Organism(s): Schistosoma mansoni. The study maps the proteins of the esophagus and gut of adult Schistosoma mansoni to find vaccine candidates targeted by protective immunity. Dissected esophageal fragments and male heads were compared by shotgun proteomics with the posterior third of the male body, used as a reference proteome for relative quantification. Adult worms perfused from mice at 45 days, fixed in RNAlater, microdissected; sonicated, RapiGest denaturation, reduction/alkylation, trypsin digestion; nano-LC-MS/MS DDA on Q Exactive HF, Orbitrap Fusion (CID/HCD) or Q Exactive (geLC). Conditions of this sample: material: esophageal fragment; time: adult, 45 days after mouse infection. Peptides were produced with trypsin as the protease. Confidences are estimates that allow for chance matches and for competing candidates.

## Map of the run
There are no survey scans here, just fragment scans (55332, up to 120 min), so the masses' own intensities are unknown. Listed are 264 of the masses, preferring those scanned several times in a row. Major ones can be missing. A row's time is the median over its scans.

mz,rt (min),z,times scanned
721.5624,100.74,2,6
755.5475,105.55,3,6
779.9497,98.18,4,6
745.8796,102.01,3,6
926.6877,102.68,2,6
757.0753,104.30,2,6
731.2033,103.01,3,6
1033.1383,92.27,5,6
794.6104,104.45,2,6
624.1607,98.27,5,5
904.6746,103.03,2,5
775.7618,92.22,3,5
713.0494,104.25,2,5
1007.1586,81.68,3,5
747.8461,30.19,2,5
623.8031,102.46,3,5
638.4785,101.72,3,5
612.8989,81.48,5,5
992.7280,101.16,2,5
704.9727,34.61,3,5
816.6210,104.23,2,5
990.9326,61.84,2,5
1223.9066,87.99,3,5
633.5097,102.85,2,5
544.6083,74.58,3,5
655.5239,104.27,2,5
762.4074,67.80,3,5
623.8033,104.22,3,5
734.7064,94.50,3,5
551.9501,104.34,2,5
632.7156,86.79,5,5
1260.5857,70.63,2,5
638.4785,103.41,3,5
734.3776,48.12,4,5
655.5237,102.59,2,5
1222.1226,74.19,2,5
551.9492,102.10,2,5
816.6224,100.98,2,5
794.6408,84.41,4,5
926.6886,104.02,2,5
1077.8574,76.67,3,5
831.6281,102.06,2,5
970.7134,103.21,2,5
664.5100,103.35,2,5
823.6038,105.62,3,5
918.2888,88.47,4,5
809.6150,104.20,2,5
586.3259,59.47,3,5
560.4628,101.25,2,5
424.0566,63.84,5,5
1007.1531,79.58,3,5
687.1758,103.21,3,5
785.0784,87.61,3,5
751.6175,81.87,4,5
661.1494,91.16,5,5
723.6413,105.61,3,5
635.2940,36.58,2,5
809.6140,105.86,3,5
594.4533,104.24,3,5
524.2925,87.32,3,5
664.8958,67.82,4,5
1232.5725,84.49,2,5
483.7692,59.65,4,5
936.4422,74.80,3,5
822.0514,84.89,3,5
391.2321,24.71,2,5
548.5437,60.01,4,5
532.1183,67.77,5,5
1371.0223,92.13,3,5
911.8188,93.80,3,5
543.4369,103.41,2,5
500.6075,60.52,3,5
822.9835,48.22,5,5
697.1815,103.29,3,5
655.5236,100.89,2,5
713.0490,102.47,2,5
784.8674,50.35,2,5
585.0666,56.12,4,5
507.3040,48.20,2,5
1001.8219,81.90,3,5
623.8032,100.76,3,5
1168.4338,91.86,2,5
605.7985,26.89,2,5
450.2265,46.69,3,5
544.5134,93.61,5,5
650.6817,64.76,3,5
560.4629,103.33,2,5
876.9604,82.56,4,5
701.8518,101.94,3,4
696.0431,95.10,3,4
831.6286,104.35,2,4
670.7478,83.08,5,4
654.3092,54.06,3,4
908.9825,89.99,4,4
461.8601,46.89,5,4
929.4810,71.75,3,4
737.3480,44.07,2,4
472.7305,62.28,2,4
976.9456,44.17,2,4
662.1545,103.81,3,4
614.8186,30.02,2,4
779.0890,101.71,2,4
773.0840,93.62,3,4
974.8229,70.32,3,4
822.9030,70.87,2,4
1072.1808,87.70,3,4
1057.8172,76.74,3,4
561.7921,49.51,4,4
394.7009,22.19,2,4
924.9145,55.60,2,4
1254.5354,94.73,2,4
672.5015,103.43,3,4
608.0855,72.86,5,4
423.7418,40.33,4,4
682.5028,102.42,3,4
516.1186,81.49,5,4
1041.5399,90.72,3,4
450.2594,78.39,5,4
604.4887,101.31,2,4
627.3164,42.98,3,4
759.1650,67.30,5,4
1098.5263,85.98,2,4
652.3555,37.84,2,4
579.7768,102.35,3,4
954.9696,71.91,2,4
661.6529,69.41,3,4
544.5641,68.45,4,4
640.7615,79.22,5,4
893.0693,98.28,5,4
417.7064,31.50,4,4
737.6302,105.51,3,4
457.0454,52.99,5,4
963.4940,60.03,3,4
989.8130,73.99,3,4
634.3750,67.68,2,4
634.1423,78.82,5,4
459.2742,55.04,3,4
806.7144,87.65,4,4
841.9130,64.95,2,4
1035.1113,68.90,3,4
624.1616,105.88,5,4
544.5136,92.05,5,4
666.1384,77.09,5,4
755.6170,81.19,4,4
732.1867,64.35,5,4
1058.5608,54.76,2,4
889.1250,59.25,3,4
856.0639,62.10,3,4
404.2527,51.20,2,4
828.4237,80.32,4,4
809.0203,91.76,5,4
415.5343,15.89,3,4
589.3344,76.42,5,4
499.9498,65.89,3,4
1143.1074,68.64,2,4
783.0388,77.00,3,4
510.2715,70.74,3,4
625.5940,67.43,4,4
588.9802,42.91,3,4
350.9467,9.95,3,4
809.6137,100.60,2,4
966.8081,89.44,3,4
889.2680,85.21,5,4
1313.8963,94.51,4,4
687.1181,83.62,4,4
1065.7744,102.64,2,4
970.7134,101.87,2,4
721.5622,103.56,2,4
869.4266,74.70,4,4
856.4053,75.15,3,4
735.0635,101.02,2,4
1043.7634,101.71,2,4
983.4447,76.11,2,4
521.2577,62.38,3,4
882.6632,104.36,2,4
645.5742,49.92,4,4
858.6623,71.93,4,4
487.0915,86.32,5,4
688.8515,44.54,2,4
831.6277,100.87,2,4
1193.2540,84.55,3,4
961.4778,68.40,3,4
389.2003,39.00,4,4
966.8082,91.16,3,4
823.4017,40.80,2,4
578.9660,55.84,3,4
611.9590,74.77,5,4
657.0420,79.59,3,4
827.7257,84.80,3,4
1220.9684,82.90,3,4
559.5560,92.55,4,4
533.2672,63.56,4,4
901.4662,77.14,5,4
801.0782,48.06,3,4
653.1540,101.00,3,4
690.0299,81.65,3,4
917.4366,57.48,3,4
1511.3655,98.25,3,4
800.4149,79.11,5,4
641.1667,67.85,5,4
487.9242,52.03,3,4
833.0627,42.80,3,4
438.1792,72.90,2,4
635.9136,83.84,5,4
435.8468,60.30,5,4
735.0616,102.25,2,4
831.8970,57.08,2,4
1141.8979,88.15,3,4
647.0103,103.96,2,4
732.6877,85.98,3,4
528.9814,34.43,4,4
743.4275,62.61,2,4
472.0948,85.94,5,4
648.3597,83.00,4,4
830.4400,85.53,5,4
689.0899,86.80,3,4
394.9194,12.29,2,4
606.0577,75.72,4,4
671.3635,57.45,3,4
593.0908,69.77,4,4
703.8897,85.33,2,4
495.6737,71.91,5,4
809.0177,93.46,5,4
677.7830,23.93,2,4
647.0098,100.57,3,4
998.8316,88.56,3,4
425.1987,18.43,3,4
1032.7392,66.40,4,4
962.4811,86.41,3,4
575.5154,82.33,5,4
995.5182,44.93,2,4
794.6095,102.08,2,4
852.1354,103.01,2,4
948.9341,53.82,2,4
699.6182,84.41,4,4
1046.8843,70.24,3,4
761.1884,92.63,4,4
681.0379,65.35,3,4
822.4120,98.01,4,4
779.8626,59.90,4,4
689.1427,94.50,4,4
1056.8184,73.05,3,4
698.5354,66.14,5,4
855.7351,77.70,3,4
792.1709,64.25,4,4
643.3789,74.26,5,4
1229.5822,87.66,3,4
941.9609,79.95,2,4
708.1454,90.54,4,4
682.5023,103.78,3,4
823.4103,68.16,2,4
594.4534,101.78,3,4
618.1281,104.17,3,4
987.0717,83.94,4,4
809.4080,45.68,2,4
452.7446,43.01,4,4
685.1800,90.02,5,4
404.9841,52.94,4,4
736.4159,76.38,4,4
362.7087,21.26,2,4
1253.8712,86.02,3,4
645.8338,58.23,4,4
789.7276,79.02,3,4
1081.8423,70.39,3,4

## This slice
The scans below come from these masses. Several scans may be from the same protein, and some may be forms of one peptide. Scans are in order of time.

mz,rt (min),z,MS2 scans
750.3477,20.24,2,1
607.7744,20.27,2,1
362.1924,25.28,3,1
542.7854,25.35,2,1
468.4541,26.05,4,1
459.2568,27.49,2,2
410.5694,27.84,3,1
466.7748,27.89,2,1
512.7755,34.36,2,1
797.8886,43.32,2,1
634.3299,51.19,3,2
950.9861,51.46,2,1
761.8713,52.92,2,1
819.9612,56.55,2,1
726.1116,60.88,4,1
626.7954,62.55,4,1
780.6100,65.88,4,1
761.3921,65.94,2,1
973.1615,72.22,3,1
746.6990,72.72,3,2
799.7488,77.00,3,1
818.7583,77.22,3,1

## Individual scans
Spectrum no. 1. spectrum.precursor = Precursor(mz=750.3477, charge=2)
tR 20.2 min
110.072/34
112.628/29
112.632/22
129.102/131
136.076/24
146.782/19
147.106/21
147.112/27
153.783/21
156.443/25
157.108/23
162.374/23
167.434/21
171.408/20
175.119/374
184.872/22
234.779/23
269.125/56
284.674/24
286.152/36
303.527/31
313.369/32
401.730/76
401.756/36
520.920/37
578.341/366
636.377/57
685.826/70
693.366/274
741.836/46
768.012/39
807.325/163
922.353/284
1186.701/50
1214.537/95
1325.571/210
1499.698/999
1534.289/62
Explained peaks:
175.119  y1+
578.341  y4+
693.366  y5+
1214.537  y9+
685.826  y10++
286.152  b2+
807.325  b6+
922.353  b7+
1325.571  b10+
157.108  y1-H2O+
269.125  b2-NH3+
741.836  p-NH3++
136.076  immonium Y
Rank 1: ERYENDDFQKR (confidence 0.99)
Source protein: dTMP kinase (G4VDI4)

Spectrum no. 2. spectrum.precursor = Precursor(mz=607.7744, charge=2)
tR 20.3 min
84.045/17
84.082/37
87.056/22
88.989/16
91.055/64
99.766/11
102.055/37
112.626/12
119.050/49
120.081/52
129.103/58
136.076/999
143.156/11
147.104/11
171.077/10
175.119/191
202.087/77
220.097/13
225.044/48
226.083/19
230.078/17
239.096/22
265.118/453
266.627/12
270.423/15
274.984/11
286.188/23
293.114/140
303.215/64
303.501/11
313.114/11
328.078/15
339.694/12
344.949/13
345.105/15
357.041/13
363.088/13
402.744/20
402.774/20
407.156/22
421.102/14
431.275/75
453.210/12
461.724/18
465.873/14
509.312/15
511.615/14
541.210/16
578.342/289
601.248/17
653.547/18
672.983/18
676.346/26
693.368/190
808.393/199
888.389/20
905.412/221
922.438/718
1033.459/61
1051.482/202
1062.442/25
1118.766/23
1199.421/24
Compared with scan 1, this peptide measures about 285.15 Da lighter. Recurring here: that scan's y1+, y4+ and y5+.
Explained peaks:
175.119  y1+
303.215  y2+
431.275  y3+
578.342  y4+
693.368  y5+
808.393  y6+
922.438  y7+
461.724  y7++
1051.482  y8+
293.114  b2+
407.156  b3+
286.188  y2-NH3+
676.346  y5-NH3+
905.412  y7-NH3+
453.210  y7-NH3++
265.118  a2+
230.078  int. ND
345.105  int. NDD
84.045  immonium E-H2O
84.082  immonium K-NH3
87.056  immonium N
102.055  immonium E
120.081  immonium F
136.076  immonium Y
Rank 1: YENDDFQKR (confidence 0.99)
Source protein: dTMP kinase (G4VDI4)

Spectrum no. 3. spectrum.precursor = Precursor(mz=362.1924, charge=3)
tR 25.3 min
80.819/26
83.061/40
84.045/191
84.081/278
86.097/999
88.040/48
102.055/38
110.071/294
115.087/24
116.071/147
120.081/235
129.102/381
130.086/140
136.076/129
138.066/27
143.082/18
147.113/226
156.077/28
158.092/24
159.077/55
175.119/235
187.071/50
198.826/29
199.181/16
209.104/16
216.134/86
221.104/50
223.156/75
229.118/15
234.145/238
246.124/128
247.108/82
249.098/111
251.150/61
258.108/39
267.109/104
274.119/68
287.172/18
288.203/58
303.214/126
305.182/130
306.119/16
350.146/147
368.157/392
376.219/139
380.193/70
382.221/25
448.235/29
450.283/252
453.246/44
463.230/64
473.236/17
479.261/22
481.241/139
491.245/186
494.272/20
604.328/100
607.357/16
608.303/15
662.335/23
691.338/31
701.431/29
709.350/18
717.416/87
Explained peaks:
147.113  y1+
234.145  y2+
305.182  y3+
376.219  y4+
491.245  y5+
246.124  y5++
604.328  y6+
717.416  y7+
368.157  b3+
481.241  b4+
709.350  b6+
129.102  y1-H2O+
130.086  y1-NH3+
216.134  y2-H2O+
287.172  y3-H2O+
473.236  y5-H2O+
350.146  b3-H2O+
463.230  b4-H2O+
691.338  b6-H2O+
453.246  a4+
115.087  int. AA-CO
143.082  int. AA
159.077  int. AS
187.071  int. DA
223.156  int. HI-CO
229.118  int. LD
249.098  int. EH-H2O
251.150  int. HI
258.108  int. DAA
267.109  int. EH
380.193  int. EHI
479.261  int. HILD
84.045  immonium E-H2O
84.081  immonium K-NH3
86.097  immonium L/I
88.040  immonium D
102.055  immonium E
110.071  immonium H
Rank 1: TEHILDAASK (confidence 0.99)
Source protein: Dehydrogenase/reductase SDR family member 1 (A0A5K4F1L1)

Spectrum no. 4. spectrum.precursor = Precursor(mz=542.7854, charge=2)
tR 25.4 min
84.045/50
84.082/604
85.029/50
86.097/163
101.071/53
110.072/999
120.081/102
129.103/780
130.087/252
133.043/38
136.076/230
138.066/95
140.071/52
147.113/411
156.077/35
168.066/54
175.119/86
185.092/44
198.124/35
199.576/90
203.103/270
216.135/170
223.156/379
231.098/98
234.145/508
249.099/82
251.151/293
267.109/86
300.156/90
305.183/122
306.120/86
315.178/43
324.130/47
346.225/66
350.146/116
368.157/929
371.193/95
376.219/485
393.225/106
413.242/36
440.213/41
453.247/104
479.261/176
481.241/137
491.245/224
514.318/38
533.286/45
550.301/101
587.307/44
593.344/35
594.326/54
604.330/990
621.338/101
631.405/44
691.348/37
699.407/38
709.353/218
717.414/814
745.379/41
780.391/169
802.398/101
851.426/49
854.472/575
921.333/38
Same neutral mass as scan 3, in a different charge state and at about the same time. Recurring here: that scan's b6+, y1+, y2+, y3+, y4+, y5+, y6+ and y7+.
Explained peaks:
147.113  y1+
234.145  y2+
305.183  y3+
376.219  y4+
491.245  y5+
604.330  y6+
717.414  y7+
854.472  y8+
231.098  b2+
368.157  b3+
481.241  b4+
594.326  b5+
709.353  b6+
780.391  b7+
851.426  b8+
129.103  y1-H2O+
130.087  y1-NH3+
216.135  y2-H2O+
587.307  y6-NH3+
699.407  y7-H2O+
350.146  b3-H2O+
691.348  b6-H2O+
203.103  a2+
453.247  a4+
223.156  int. HI-CO
249.099  int. EH-H2O
251.151  int. HI
267.109  int. EH
300.156  int. LDA
371.193  int. LDAA
413.242  int. ILDA
479.261  int. HILD
84.045  immonium E-H2O
84.082  immonium K-NH3
86.097  immonium L/I
110.072  immonium H
Rank 1: TEHILDAASK (confidence 0.99)
Source protein: Dehydrogenase/reductase SDR family member 1 (A0A5K4F1L1)

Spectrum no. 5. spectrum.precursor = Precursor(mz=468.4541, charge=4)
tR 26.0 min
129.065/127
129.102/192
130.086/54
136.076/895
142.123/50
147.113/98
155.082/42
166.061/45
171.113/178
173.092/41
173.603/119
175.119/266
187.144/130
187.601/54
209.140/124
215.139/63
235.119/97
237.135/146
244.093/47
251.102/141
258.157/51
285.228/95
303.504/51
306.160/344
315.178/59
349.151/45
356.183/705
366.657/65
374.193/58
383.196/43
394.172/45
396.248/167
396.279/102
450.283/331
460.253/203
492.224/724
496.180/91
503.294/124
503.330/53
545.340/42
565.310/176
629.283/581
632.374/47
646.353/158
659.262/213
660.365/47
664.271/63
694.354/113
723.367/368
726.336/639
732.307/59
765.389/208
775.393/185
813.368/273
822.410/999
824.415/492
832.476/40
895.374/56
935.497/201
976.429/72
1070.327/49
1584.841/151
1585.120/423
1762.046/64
Explained peaks:
175.119  y1+
306.160  y2+
492.224  y4+
629.283  y5+
726.336  y6+
813.368  y7+
976.429  y8+
237.135  b2+
374.193  b3+
187.601  b3++
732.307  b6+
366.657  b6++
895.374  b7+
356.183  b3-H2O+
209.140  a2+
235.119  int. PH
244.093  int. EN
251.102  int. YS
496.180  int. HEND
136.076  immonium Y
Rank 1: HVHENDYYSPHGEMR (confidence 0.99)
Source protein: Dolichyl-diphosphooligosaccharide--protein glycosyltransferase subunit STT3A (A0A5K4F9E4)

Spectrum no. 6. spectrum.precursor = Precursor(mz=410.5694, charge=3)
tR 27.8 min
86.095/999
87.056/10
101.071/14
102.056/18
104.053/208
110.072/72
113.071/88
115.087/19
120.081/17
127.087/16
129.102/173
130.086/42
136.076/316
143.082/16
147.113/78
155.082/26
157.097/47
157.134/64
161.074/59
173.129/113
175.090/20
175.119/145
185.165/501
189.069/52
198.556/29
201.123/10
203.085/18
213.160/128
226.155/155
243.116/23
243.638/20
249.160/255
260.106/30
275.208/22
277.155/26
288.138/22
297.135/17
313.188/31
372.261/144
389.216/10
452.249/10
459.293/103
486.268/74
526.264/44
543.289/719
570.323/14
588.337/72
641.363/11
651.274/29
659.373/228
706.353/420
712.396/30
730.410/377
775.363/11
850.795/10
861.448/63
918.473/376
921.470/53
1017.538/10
Explained peaks:
147.113  y1+
275.208  y2+
372.261  y3+
459.293  y4+
588.337  y5+
659.373  y6+
730.410  y7+
861.448  y8+
918.473  y9+
1017.538  y10+
213.160  b2+
129.102  y1-H2O+
130.086  y1-NH3+
570.323  y5-H2O+
641.363  y6-H2O+
712.396  y7-H2O+
185.165  a2+
115.087  int. AA-CO
143.082  int. AA
157.097  int. VG
161.074  int. GM-CO
175.090  int. MA-CO
189.069  int. GM
203.085  int. MA
226.155  int. PK
260.106  int. GMA
288.138  int. VGM
313.188  int. SPK
86.095  immonium L/I
102.056  immonium E
104.053  immonium M
Rank 1: VIVGMAAESPKK (confidence 0.99)
Source protein: Dehydrogenase/reductase SDR family member 1 (A0A5K4F1L1)

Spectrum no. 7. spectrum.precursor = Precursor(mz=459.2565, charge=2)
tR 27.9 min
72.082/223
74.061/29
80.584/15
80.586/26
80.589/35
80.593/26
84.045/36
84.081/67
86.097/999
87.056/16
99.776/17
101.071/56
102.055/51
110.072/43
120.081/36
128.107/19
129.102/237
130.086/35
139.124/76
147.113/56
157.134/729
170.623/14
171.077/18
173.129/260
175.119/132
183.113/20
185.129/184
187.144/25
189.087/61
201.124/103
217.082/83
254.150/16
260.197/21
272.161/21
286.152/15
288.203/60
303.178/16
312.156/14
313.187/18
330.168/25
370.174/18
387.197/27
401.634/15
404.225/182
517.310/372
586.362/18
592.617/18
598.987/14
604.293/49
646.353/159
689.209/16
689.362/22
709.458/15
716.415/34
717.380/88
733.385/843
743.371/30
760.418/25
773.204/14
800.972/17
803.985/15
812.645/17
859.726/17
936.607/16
Explained peaks:
175.119  y1+
303.178  y2+
404.225  y3+
517.310  y4+
646.353  y5+
733.385  y6+
185.129  b2+
272.161  b3+
286.152  y2-NH3+
387.197  y3-NH3+
254.150  b3-H2O+
157.134  a2+
173.129  int. LS-CO
183.113  int. LS-H2O
189.087  int. SE-CO
201.124  int. LS
217.082  int. SE
312.156  int. LSE-H2O
330.168  int. LSE
74.061  immonium T
84.045  immonium E-H2O
86.097  immonium L/I
101.071  immonium Q
102.055  immonium E
Rank 1: ALSEITQR (confidence 0.99)
Source protein: dTMP kinase (G4VDI4)

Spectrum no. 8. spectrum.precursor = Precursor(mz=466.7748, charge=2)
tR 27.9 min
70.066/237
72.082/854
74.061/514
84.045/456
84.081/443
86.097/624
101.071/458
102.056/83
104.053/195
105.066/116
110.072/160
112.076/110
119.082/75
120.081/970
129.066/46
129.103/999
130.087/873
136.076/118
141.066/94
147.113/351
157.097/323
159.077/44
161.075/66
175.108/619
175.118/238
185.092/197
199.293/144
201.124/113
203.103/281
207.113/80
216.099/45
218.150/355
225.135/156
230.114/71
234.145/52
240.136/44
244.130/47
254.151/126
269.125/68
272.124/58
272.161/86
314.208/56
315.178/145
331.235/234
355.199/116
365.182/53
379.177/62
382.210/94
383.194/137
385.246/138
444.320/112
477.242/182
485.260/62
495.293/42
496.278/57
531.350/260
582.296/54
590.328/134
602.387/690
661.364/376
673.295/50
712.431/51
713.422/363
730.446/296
Explained peaks:
147.113  y1+
218.150  y2+
331.235  y3+
444.320  y4+
531.350  y5+
602.387  y6+
730.446  y7+
203.103  b2+
129.103  y1-H2O+
130.087  y1-NH3+
201.124  y2-NH3+
314.208  y3-NH3+
712.431  y7-H2O+
713.422  y7-NH3+
185.092  b2-H2O+
74.061  a1+
175.108  a2+
141.066  int. AS-H2O
159.077  int. AS
230.114  int. TQ
254.151  int. ASL-H2O
272.161  int. ASL
385.246  int. ASLL
84.045  immonium Q-NH3
84.081  immonium K-NH3
86.097  immonium L/I
101.071  immonium Q
Rank 1: TTQASLLAK (confidence 0.99)
Source protein: dTMP kinase (G4VDI4)
Likely co-fragmented peptide: DGVALSAGSR, charge 2, m/z 466.74; its peaks: y1+ 175.118, b3+ 272.124, y5+ 477.242, y6+ 590.328, y7+ 661.364

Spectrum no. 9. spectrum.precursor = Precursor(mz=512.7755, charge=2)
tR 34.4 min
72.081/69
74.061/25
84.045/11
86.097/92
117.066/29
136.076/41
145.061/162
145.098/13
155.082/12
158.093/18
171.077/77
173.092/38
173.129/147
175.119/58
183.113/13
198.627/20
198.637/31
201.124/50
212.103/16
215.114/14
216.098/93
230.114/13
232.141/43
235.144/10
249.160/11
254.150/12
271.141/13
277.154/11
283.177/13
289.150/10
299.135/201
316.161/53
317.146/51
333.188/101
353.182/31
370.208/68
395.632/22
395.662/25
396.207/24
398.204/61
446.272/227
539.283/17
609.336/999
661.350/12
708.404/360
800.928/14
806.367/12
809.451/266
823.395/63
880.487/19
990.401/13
Explained peaks:
175.119  y1+
232.141  y2+
333.188  y3+
446.272  y4+
609.336  y5+
708.404  y6+
809.451  y7+
880.487  y8+
145.061  b2+
216.098  b3+
317.146  b4+
158.093  y1-NH3+
215.114  y2-NH3+
316.161  y3-NH3+
299.135  b4-H2O+
398.204  b5-H2O+
117.066  a2+
289.150  a4+
145.098  int. AT-CO
155.082  int. AT-H2O
173.092  int. AT
173.129  int. TV-CO
183.113  int. TV-H2O
201.124  int. TV
212.103  int. GAT-H2O
230.114  int. GAT
249.160  int. YL-CO
277.154  int. YL
72.081  immonium V
74.061  immonium T
86.097  immonium L/I
136.076  immonium Y
Rank 1: SGATVYLTGR (confidence 0.99)
Source protein: Dehydrogenase/reductase SDR family member 1 (A0A5K4F1L1)

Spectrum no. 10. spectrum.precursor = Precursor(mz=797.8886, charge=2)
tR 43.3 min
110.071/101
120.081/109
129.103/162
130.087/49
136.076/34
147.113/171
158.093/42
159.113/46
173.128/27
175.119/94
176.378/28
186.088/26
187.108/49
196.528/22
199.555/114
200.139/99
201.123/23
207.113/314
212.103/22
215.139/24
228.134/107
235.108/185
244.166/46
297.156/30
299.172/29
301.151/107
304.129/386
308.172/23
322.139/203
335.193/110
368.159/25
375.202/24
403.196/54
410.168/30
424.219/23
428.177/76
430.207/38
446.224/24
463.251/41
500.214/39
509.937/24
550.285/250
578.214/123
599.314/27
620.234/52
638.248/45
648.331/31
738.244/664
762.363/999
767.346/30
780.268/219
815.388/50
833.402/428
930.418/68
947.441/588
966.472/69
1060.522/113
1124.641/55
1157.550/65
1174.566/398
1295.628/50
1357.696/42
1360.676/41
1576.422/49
Explained peaks:
147.113  y1+
335.193  y3+
463.251  y4+
550.285  y5+
947.441  y9+
1060.522  y10+
1174.566  y11+
1360.676  y13+
235.108  b2+
322.139  b3+
648.331  b6+
833.402  b8+
129.103  y1-H2O+
130.087  y1-NH3+
446.224  y4-NH3+
815.388  y8-H2O+
930.418  y9-NH3+
1157.550  y11-NH3+
304.129  b3-H2O+
403.196  b4-H2O+
207.113  a2+
158.093  int. NA-CO
159.113  int. SV-CO
186.088  int. NA
187.108  int. SV
200.139  int. NL-CO
228.134  int. NL
299.172  int. LNA
301.151  int. SVN
428.177  int. PDSQ
120.081  immonium F
Rank 1: SFSVNLNAPDSQSTK (confidence 0.99)
Source protein: Dolichyl-diphosphooligosaccharide--protein glycosyltransferase subunit STT3A (A0A5K4F9E4)

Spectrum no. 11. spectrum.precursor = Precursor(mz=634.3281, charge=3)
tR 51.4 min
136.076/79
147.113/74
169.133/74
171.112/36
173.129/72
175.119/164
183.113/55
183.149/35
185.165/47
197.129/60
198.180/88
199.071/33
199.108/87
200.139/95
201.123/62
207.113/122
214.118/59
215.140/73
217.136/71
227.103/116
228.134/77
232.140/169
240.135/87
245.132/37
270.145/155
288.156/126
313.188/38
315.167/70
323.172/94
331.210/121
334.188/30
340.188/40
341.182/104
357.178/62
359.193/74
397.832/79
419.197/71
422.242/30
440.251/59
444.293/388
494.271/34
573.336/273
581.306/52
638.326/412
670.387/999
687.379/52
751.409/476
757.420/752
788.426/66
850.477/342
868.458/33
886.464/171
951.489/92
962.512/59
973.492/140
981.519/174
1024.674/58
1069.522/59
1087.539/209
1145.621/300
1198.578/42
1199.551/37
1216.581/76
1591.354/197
Explained peaks:
175.119  y1+
232.140  y2+
331.210  y3+
444.293  y4+
573.336  y5+
670.387  y6+
757.420  y7+
886.464  y8+
973.492  y9+
1087.539  y10+
1216.581  y11+
359.193  b4+
868.458  y8-H2O+
1069.522  y10-H2O+
1198.578  y11-H2O+
1199.551  y11-NH3+
240.135  b3-H2O+
341.182  b4-H2O+
440.251  b5-H2O+
173.129  int. SL-CO
183.113  int. SL-H2O
197.129  int. LT-H2O
199.108  int. PE-CO
200.139  int. NI-CO
201.123  int. SL
214.118  int. VN
215.140  int. LT
227.103  int. PE
228.134  int. NI
315.167  int. TVN
340.188  int. PEL
357.178  int. NIE
Rank 1: GSLTVNIENSESPELVGR (confidence 0.99)
Source protein: Dehydrogenase/reductase SDR family member 1 (A0A5K4F1L1)

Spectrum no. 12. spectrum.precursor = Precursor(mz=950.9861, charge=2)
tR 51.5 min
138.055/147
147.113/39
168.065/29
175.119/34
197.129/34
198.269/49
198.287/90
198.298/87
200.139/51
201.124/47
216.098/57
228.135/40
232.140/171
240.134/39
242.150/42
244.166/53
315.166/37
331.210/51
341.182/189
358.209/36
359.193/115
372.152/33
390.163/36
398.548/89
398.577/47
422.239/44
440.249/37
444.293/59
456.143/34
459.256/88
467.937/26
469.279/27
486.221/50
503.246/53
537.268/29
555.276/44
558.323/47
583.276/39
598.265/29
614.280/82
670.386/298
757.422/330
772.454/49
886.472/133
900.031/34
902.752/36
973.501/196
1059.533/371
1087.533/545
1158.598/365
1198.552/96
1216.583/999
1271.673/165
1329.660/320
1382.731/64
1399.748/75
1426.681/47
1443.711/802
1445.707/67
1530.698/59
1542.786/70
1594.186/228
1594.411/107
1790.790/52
The same neutral mass as scan 11, at another charge and at about the same time. The peaks in common include that scan's y3+, y4+, y6+, y7+, y8+, y9+, y10+ and y11+.
Explained peaks:
175.119  y1+
232.140  y2+
331.210  y3+
444.293  y4+
670.386  y6+
757.422  y7+
886.472  y8+
973.501  y9+
1087.533  y10+
1216.583  y11+
1329.660  y12+
1443.711  y13+
1542.786  y14+
359.193  b4+
1198.552  y11-H2O+
1426.681  y13-NH3+
240.134  b3-H2O+
341.182  b4-H2O+
440.249  b5-H2O+
555.276  b6-NH3+
200.139  int. NI-CO
201.124  int. SL
228.135  int. NI
315.166  int. TVN
Rank 1: GSLTVNIENSESPELVGR (confidence 0.99)
Source protein: Dehydrogenase/reductase SDR family member 1 (A0A5K4F1L1)

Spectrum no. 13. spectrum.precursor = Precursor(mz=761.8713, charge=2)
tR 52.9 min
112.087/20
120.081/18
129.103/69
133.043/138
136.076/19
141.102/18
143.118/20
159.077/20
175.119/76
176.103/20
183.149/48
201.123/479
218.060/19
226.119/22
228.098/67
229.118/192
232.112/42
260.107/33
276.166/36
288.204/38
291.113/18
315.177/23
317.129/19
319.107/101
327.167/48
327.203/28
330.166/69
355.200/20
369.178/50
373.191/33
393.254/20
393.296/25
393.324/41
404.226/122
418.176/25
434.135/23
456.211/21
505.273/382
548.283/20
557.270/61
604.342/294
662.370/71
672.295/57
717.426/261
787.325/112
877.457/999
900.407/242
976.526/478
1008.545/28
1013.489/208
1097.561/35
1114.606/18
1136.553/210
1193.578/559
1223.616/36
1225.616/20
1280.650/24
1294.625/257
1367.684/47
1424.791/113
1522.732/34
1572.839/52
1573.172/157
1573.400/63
Explained peaks:
175.119  y1+
276.166  y2+
404.226  y4+
505.273  y5+
604.342  y6+
717.426  y7+
877.457  y8+
976.526  y9+
1136.553  y10+
1193.578  y11+
1294.625  y12+
229.118  b2+
330.166  b3+
369.178  b4-H2O+
201.123  a2+
1522.732  p+
159.077  int. TG
218.060  int. GC(+57.02)
232.112  int. C(+57.02)V-CO
260.107  int. C(+57.02)V
317.129  int. GC(+57.02)V
319.107  int. TGC(+57.02)
373.191  int. VC(+57.02)L
418.176  int. TGC(+57.02)V
112.087  immonium R-NH3
133.043  immonium C(cam)
Rank 1: DITGC(+57.02)VC(+57.02)LVTGATR (confidence 0.99)
Source protein: Dehydrogenase/reductase SDR family member 1 (A0A5K4F1L1)

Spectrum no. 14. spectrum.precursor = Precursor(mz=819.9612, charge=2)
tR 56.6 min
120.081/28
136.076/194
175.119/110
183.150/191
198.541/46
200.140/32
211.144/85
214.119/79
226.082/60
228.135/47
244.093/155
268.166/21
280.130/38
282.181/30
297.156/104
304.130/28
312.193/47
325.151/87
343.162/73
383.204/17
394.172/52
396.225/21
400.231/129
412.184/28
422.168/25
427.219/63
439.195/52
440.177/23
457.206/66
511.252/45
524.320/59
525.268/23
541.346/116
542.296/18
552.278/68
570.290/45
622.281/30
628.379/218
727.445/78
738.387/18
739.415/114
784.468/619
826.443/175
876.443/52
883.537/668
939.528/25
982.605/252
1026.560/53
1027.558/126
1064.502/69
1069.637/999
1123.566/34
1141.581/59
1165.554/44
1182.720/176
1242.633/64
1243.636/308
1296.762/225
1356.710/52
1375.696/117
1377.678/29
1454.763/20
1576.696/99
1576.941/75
Explained peaks:
175.119  y1+
541.346  y5+
628.379  y6+
727.445  y7+
784.468  y8+
883.537  y9+
982.605  y10+
1069.637  y11+
1182.720  y12+
1296.762  y13+
244.093  b2+
343.162  b3+
457.206  b4+
570.290  b5+
524.320  y5-NH3+
226.082  b2-H2O+
325.151  b3-H2O+
439.195  b4-H2O+
440.177  b4-NH3+
552.278  b5-H2O+
542.296  a5+
200.140  int. NI-CO
214.119  int. NV
228.135  int. NI
268.166  int. PGL
Rank 1: ENVNISVVGVSPGLVR (confidence 0.99)
Source protein: Dehydrogenase/reductase SDR family member 1 (A0A5K4F1L1)
Likely co-fragmented peptide: ISTALHNLSGEYEGTYYPLTGMSEEDRIK, charge 4, m/z 819.40; its peaks: y7+ 876.443, y9+ 1064.502, y10+ 1165.554, y12+ 1375.696

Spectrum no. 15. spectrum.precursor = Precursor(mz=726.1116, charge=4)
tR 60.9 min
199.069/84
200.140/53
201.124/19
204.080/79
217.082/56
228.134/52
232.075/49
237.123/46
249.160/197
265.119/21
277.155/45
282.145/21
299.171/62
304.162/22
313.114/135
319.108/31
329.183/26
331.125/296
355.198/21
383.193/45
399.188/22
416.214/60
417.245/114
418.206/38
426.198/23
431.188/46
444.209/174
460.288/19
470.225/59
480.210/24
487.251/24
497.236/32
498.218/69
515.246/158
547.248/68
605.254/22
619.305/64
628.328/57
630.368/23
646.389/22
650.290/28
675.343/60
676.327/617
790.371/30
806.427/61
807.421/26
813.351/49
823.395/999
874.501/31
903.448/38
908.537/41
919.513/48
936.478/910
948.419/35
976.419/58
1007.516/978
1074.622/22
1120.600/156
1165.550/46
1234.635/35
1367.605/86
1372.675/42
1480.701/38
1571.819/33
Explained peaks:
460.288  y4+
646.389  y6+
806.427  y7+
919.513  y8+
807.421  y14-H2O++
Rank 1: SPGEAWDVVNNTGLKNHYIC(+57.02)SVLATR (confidence 0.60) or something else (confidence 0.40)
Source protein: Dehydrogenase/reductase SDR family member 1 (A0A5K4F1L1), if the peptide is right
Likely co-fragmented peptide: YLC(+57.02)ASSVDLYNHLSDFDLDKEAGDR, charge 4, m/z 726.59; its peaks: b2+ 277.155, y4+ 418.206, y5+ 547.248, y6+ 675.343, y7+ 790.371, y8+ 903.448, y10+ 1165.550, y12+ 1367.605, y13+ 1480.701

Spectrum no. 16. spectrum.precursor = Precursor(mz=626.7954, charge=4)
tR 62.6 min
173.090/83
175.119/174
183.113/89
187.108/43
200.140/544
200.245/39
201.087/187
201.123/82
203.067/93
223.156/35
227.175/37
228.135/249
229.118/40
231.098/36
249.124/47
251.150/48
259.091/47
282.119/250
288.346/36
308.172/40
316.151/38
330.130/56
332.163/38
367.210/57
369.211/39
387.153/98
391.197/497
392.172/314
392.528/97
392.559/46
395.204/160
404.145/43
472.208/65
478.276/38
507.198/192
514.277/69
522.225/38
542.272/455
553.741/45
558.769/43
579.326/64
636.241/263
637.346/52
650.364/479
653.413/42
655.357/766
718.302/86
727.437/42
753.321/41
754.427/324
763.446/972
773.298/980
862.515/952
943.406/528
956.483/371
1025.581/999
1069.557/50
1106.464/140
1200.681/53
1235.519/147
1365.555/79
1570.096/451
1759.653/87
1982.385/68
Explained peaks:
175.119  y1+
392.172  y3+
507.198  y4+
636.241  y5+
773.298  y6+
387.153  y6++
943.406  y8+
472.208  y8++
1106.464  y9+
553.741  y9++
1235.519  y10+
718.302  y12++
282.119  b3+
395.204  b4+
542.272  b5+
655.357  b6+
754.427  b7+
956.483  b9+
1069.557  b10+
637.346  b6-H2O+
367.210  a4+
514.277  a5+
173.090  int. AE-CO
187.108  int. VS
201.087  int. AE
201.123  int. DL-CO
203.067  int. SD
223.156  int. HI-CO
229.118  int. DL
231.098  int. EE-CO
251.150  int. HI
259.091  int. EE
308.172  int. GHI
316.151  int. SDL
330.130  int. AEE
Rank 1: SGHIFLVSDLAEEYGIHEDC(+57.02)GR (confidence 0.99)
Source protein: Dehydrogenase/reductase SDR family member 1 (A0A5K4F1L1)

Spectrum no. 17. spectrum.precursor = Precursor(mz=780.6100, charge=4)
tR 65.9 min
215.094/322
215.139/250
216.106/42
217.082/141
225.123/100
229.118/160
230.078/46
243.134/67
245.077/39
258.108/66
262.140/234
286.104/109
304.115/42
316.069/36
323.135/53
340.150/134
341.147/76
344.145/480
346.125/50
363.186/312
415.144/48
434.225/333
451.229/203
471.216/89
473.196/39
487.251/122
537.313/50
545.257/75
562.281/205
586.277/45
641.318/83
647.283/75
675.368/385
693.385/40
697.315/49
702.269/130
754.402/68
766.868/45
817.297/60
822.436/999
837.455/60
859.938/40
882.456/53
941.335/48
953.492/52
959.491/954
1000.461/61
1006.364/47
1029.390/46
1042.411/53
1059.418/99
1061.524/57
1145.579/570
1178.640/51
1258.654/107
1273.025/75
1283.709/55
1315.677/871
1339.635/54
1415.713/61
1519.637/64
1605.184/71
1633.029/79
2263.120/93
Explained peaks:
262.140  y2+
363.186  y3+
434.225  y4+
562.281  y5+
675.368  y6+
822.436  y7+
959.491  y8+
1145.579  y9+
1258.654  y10+
1315.677  y11+
344.145  b3+
545.257  y5-NH3+
215.139  int. EL-CO
217.082  int. TD
225.123  int. EL-H2O
229.118  int. VE
230.078  int. DN
243.134  int. EL
245.077  int. DE
286.104  int. TDS-H2O
304.115  int. TDS
346.125  int. DET
471.216  int. WHF
473.196  int. DNKD
Rank 1: DVELDNKDNDDETDSVGLWHFIQATDK (confidence 0.90)
Source protein: dTMP kinase (G4VDI4)

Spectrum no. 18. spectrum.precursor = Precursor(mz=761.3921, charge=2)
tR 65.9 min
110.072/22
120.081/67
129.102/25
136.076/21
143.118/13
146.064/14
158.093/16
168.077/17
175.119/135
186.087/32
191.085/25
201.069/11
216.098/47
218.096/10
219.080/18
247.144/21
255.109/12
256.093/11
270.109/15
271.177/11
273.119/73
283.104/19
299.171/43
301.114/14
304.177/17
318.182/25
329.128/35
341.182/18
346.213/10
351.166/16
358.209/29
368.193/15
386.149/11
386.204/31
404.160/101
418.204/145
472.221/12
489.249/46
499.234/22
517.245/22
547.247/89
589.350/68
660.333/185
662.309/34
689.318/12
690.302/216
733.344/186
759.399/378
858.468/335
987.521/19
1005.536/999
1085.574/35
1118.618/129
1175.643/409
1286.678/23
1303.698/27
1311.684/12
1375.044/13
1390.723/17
Explained peaks:
175.119  y1+
418.204  y4+
547.247  y5+
660.333  y6+
759.399  y7+
858.468  y8+
1005.536  y9+
1118.618  y10+
1175.643  y11+
1303.698  y12+
1390.723  y13+
219.080  b2+
404.160  b4+
517.245  b5+
158.093  y1-NH3+
273.119  y2-NH3+
987.521  y9-H2O+
1286.678  y12-NH3+
201.069  b2-H2O+
329.128  b3-H2O+
386.149  b4-H2O+
499.234  b5-H2O+
191.085  a2+
489.249  a5+
186.087  int. QG
216.098  int. SQ
247.144  int. FV
299.171  int. QGI
318.182  int. GIF
346.213  int. FVV
386.204  int. SQGI
120.081  immonium F
Rank 1: MSQGIFVVLEGADR (confidence 0.99)
Source protein: dTMP kinase (G4VDI4)

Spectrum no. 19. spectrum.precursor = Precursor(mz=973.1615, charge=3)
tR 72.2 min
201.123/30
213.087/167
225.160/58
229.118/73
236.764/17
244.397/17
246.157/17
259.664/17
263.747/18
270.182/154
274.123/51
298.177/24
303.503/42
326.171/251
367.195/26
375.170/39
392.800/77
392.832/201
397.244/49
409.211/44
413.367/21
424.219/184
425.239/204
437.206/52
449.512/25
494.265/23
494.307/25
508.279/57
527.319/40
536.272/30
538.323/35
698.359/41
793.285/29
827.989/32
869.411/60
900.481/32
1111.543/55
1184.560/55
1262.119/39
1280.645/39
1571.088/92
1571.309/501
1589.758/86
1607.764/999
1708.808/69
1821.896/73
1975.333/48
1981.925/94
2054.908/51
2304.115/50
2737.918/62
Explained peaks:
367.195  y3+
424.219  y4+
869.411  y8+
1111.543  y10+
1607.764  y15+
1708.808  y16+
1821.896  y17+
1981.925  y18+
270.182  b3+
1589.758  y15-H2O+
326.171  int. VEP
375.170  int. C(+57.02)LT
425.239  int. PDLV
538.323  int. PDLVI
Rank 1: GLVEPDLVIC(+57.02)LTPGNLDELSSRN(+0.98)GYGK (confidence 0.90)
Source protein: dTMP kinase (G4VDI4)

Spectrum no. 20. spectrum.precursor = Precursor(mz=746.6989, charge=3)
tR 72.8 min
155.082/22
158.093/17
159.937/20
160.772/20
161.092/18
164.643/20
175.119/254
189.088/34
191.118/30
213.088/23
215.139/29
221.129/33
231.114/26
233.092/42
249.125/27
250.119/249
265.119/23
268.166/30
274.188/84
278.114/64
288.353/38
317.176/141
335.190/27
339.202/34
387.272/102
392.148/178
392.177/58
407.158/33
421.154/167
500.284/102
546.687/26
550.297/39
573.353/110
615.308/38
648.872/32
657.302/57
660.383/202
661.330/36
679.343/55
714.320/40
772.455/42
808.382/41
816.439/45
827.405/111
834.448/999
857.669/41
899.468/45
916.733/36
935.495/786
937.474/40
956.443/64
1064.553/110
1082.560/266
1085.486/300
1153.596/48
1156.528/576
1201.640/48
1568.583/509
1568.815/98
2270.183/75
Explained peaks:
175.119  y1+
274.188  y2+
387.272  y3+
573.353  y4+
660.383  y5+
834.448  y7+
935.495  y8+
1082.560  y9+
1153.596  y10+
278.114  b2+
407.158  b3+
657.302  b5+
714.320  b6+
827.405  b7+
956.443  b8+
1085.486  b9+
1156.528  b10+
158.093  y1-NH3+
816.439  y7-H2O+
1064.553  y9-H2O+
250.119  a2+
161.092  int. TS-CO
189.088  int. TS
221.129  int. FT-CO
231.114  int. FT-H2O
249.125  int. FT
Rank 1: NYELHGLEEAFTSSSWLVR (confidence 0.99)
Source protein: Dolichyl-diphosphooligosaccharide--protein glycosyltransferase subunit STT3A (A0A5K4F9E4)

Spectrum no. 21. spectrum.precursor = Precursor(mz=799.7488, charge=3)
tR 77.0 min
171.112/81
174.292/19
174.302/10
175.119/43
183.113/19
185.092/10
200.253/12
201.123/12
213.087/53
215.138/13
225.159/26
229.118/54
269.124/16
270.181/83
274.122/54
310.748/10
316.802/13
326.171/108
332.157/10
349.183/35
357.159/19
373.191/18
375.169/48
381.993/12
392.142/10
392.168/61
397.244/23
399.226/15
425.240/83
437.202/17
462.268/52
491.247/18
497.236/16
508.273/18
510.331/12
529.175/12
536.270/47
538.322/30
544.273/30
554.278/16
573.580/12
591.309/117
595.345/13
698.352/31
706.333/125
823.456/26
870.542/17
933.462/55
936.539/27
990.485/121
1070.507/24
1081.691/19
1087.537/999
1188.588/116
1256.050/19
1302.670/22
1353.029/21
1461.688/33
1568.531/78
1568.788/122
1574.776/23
Against scan 19, the neutral mass is about 520.24 Da lighter. Recurring here: that scan's b3+. Moved by the same mass: that scan's y8+ to 349.183 (y3+ here), y10+ to 591.309 (y5+ here), y15+ to 1087.537 (y10+ here), y16+ to 1188.588 (y11+ here), y18+ to 1461.688 (y13+ here).
Explained peaks:
175.119  y1+
349.183  y3+
462.268  y4+
591.309  y5+
706.333  y6+
933.462  y8+
990.485  y9+
1087.537  y10+
544.273  y10++
1188.588  y11+
1461.688  y13+
1574.776  y14+
171.112  b2+
270.181  b3+
399.226  b4+
823.456  b8+
936.539  b9+
332.157  y3-NH3+
1070.507  y10-NH3+
183.113  int. LS-H2O
185.092  int. PD-CO
201.123  int. LS
213.087  int. PD
215.138  int. LT
229.118  int. VE
269.124  int. PGN
274.122  int. IC(+57.02)
326.171  int. VEP
357.159  int. C(+57.02)LT-H2O
373.191  int. VIC(+57.02)
375.169  int. C(+57.02)LT
425.240  int. PDLV
497.236  int. PGNLD
538.322  int. PDLVI
698.352  int. PDLVIC(+57.02)
Rank 1: GLVEPDLVIC(+57.02)LTPGNLDELSSR (confidence 0.99)
Source protein: dTMP kinase (G4VDI4)

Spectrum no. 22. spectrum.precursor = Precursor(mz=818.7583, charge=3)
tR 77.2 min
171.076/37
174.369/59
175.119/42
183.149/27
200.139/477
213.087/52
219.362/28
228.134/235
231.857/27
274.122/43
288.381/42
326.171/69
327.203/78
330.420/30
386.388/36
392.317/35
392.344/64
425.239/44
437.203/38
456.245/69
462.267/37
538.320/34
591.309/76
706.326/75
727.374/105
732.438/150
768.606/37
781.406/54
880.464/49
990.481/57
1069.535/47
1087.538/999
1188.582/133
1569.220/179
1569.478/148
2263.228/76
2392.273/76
Relative to scan 21, the neutral mass is about 57.03 Da heavier. Shared peaks include scan 21's y1+, y4+, y5+, y6+, y9+, y10+ and y11+. Moved by the same mass: scan 21's b2+ to 228.134, b3+ to 327.203, b4+ to 456.245.
Explained peaks:
175.119  y1+
462.267  y4+
591.309  y5+
706.326  y6+
990.481  y9+
1087.538  y10+
1188.582  y11+
228.134  b2+
327.203  b3+
456.245  b4+
781.406  b7+
1069.535  y10-H2O+
200.139  a2+
213.087  int. PD
274.122  int. IC(+57.02)
326.171  int. VEP
425.239  int. PDLV
538.320  int. PDLVI
Rank 1: (+57.02)-GLVEPDLVIC(+57.02)LTPGNLDELSSR (confidence 0.70) or something else (confidence 0.30)
Source protein: dTMP kinase (G4VDI4), if the peptide is right

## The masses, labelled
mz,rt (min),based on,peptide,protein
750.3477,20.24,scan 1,ERYENDDFQKR,dTMP kinase (G4VDI4)
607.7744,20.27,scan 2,YENDDFQKR,dTMP kinase (G4VDI4)
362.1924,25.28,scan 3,TEHILDAASK,Dehydrogenase/reductase SDR family member 1 (A0A5K4F1L1)
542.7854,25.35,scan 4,TEHILDAASK,Dehydrogenase/reductase SDR family member 1 (A0A5K4F1L1)
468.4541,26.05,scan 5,HVHENDYYSPHGEMR,Dolichyl-diphosphooligosaccharide--protein glycosyltransferase subunit STT3A (A0A5K4F9E4)
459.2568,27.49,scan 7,ALSEITQR,dTMP kinase (G4VDI4)
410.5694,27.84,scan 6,VIVGMAAESPKK,Dehydrogenase/reductase SDR family member 1 (A0A5K4F1L1)
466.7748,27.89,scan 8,TTQASLLAK,dTMP kinase (G4VDI4)
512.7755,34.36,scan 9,SGATVYLTGR,Dehydrogenase/reductase SDR family member 1 (A0A5K4F1L1)
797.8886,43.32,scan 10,SFSVNLNAPDSQSTK,Dolichyl-diphosphooligosaccharide--protein glycosyltransferase subunit STT3A (A0A5K4F9E4)
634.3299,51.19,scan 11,GSLTVNIENSESPELVGR,Dehydrogenase/reductase SDR family member 1 (A0A5K4F1L1)
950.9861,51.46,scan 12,GSLTVNIENSESPELVGR,Dehydrogenase/reductase SDR family member 1 (A0A5K4F1L1)
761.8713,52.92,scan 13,DITGC(+57.02)VC(+57.02)LVTGATR,Dehydrogenase/reductase SDR family member 1 (A0A5K4F1L1)
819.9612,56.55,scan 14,ENVNISVVGVSPGLVR,Dehydrogenase/reductase SDR family member 1 (A0A5K4F1L1)
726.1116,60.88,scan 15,SPGEAWDVVNNTGLKNHYIC(+57.02)SVLATR (uncertain),"Dehydrogenase/reductase SDR family member 1 (A0A5K4F1L1), if the peptide is right"
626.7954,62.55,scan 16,SGHIFLVSDLAEEYGIHEDC(+57.02)GR,Dehydrogenase/reductase SDR family member 1 (A0A5K4F1L1)
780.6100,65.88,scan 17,DVELDNKDNDDETDSVGLWHFIQATDK,dTMP kinase (G4VDI4)
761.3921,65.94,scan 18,MSQGIFVVLEGADR,dTMP kinase (G4VDI4)
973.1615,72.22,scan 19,GLVEPDLVIC(+57.02)LTPGNLDELSSRN(+0.98)GYGK,dTMP kinase (G4VDI4)
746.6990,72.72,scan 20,NYELHGLEEAFTSSSWLVR,Dolichyl-diphosphooligosaccharide--protein glycosyltransferase subunit STT3A (A0A5K4F9E4)
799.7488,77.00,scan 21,GLVEPDLVIC(+57.02)LTPGNLDELSSR,dTMP kinase (G4VDI4)
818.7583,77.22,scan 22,(+57.02)-GLVEPDLVIC(+57.02)LTPGNLDELSSR (uncertain),"dTMP kinase (G4VDI4), if the peptide is right"

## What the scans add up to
- Scans 1, 2, 7, 8, 17, 18, 19 and 21: 8 peptides of dTMP kinase (G4VDI4). These scans cover residues 5-18, 22-38, 128-165 and 176-202 of its 235 residues. Scan 22 may belong here too.
- Scans 3, 4, 6, 9, 11, 12, 13, 14 and 16: 7 peptides of Dehydrogenase/reductase SDR family member 1 (A0A5K4F1L1). These scans cover residues 3-16, 29-38, 204-259 and 264-285 of its 326 residues. Scan 15 may belong here too.
- Scans 5, 10 and 20: 3 peptides of Dolichyl-diphosphooligosaccharide--protein glycosyltransferase subunit STT3A (A0A5K4F9E4). These scans cover residues 428-442, 633-647 and 694-712 of its 725 residues.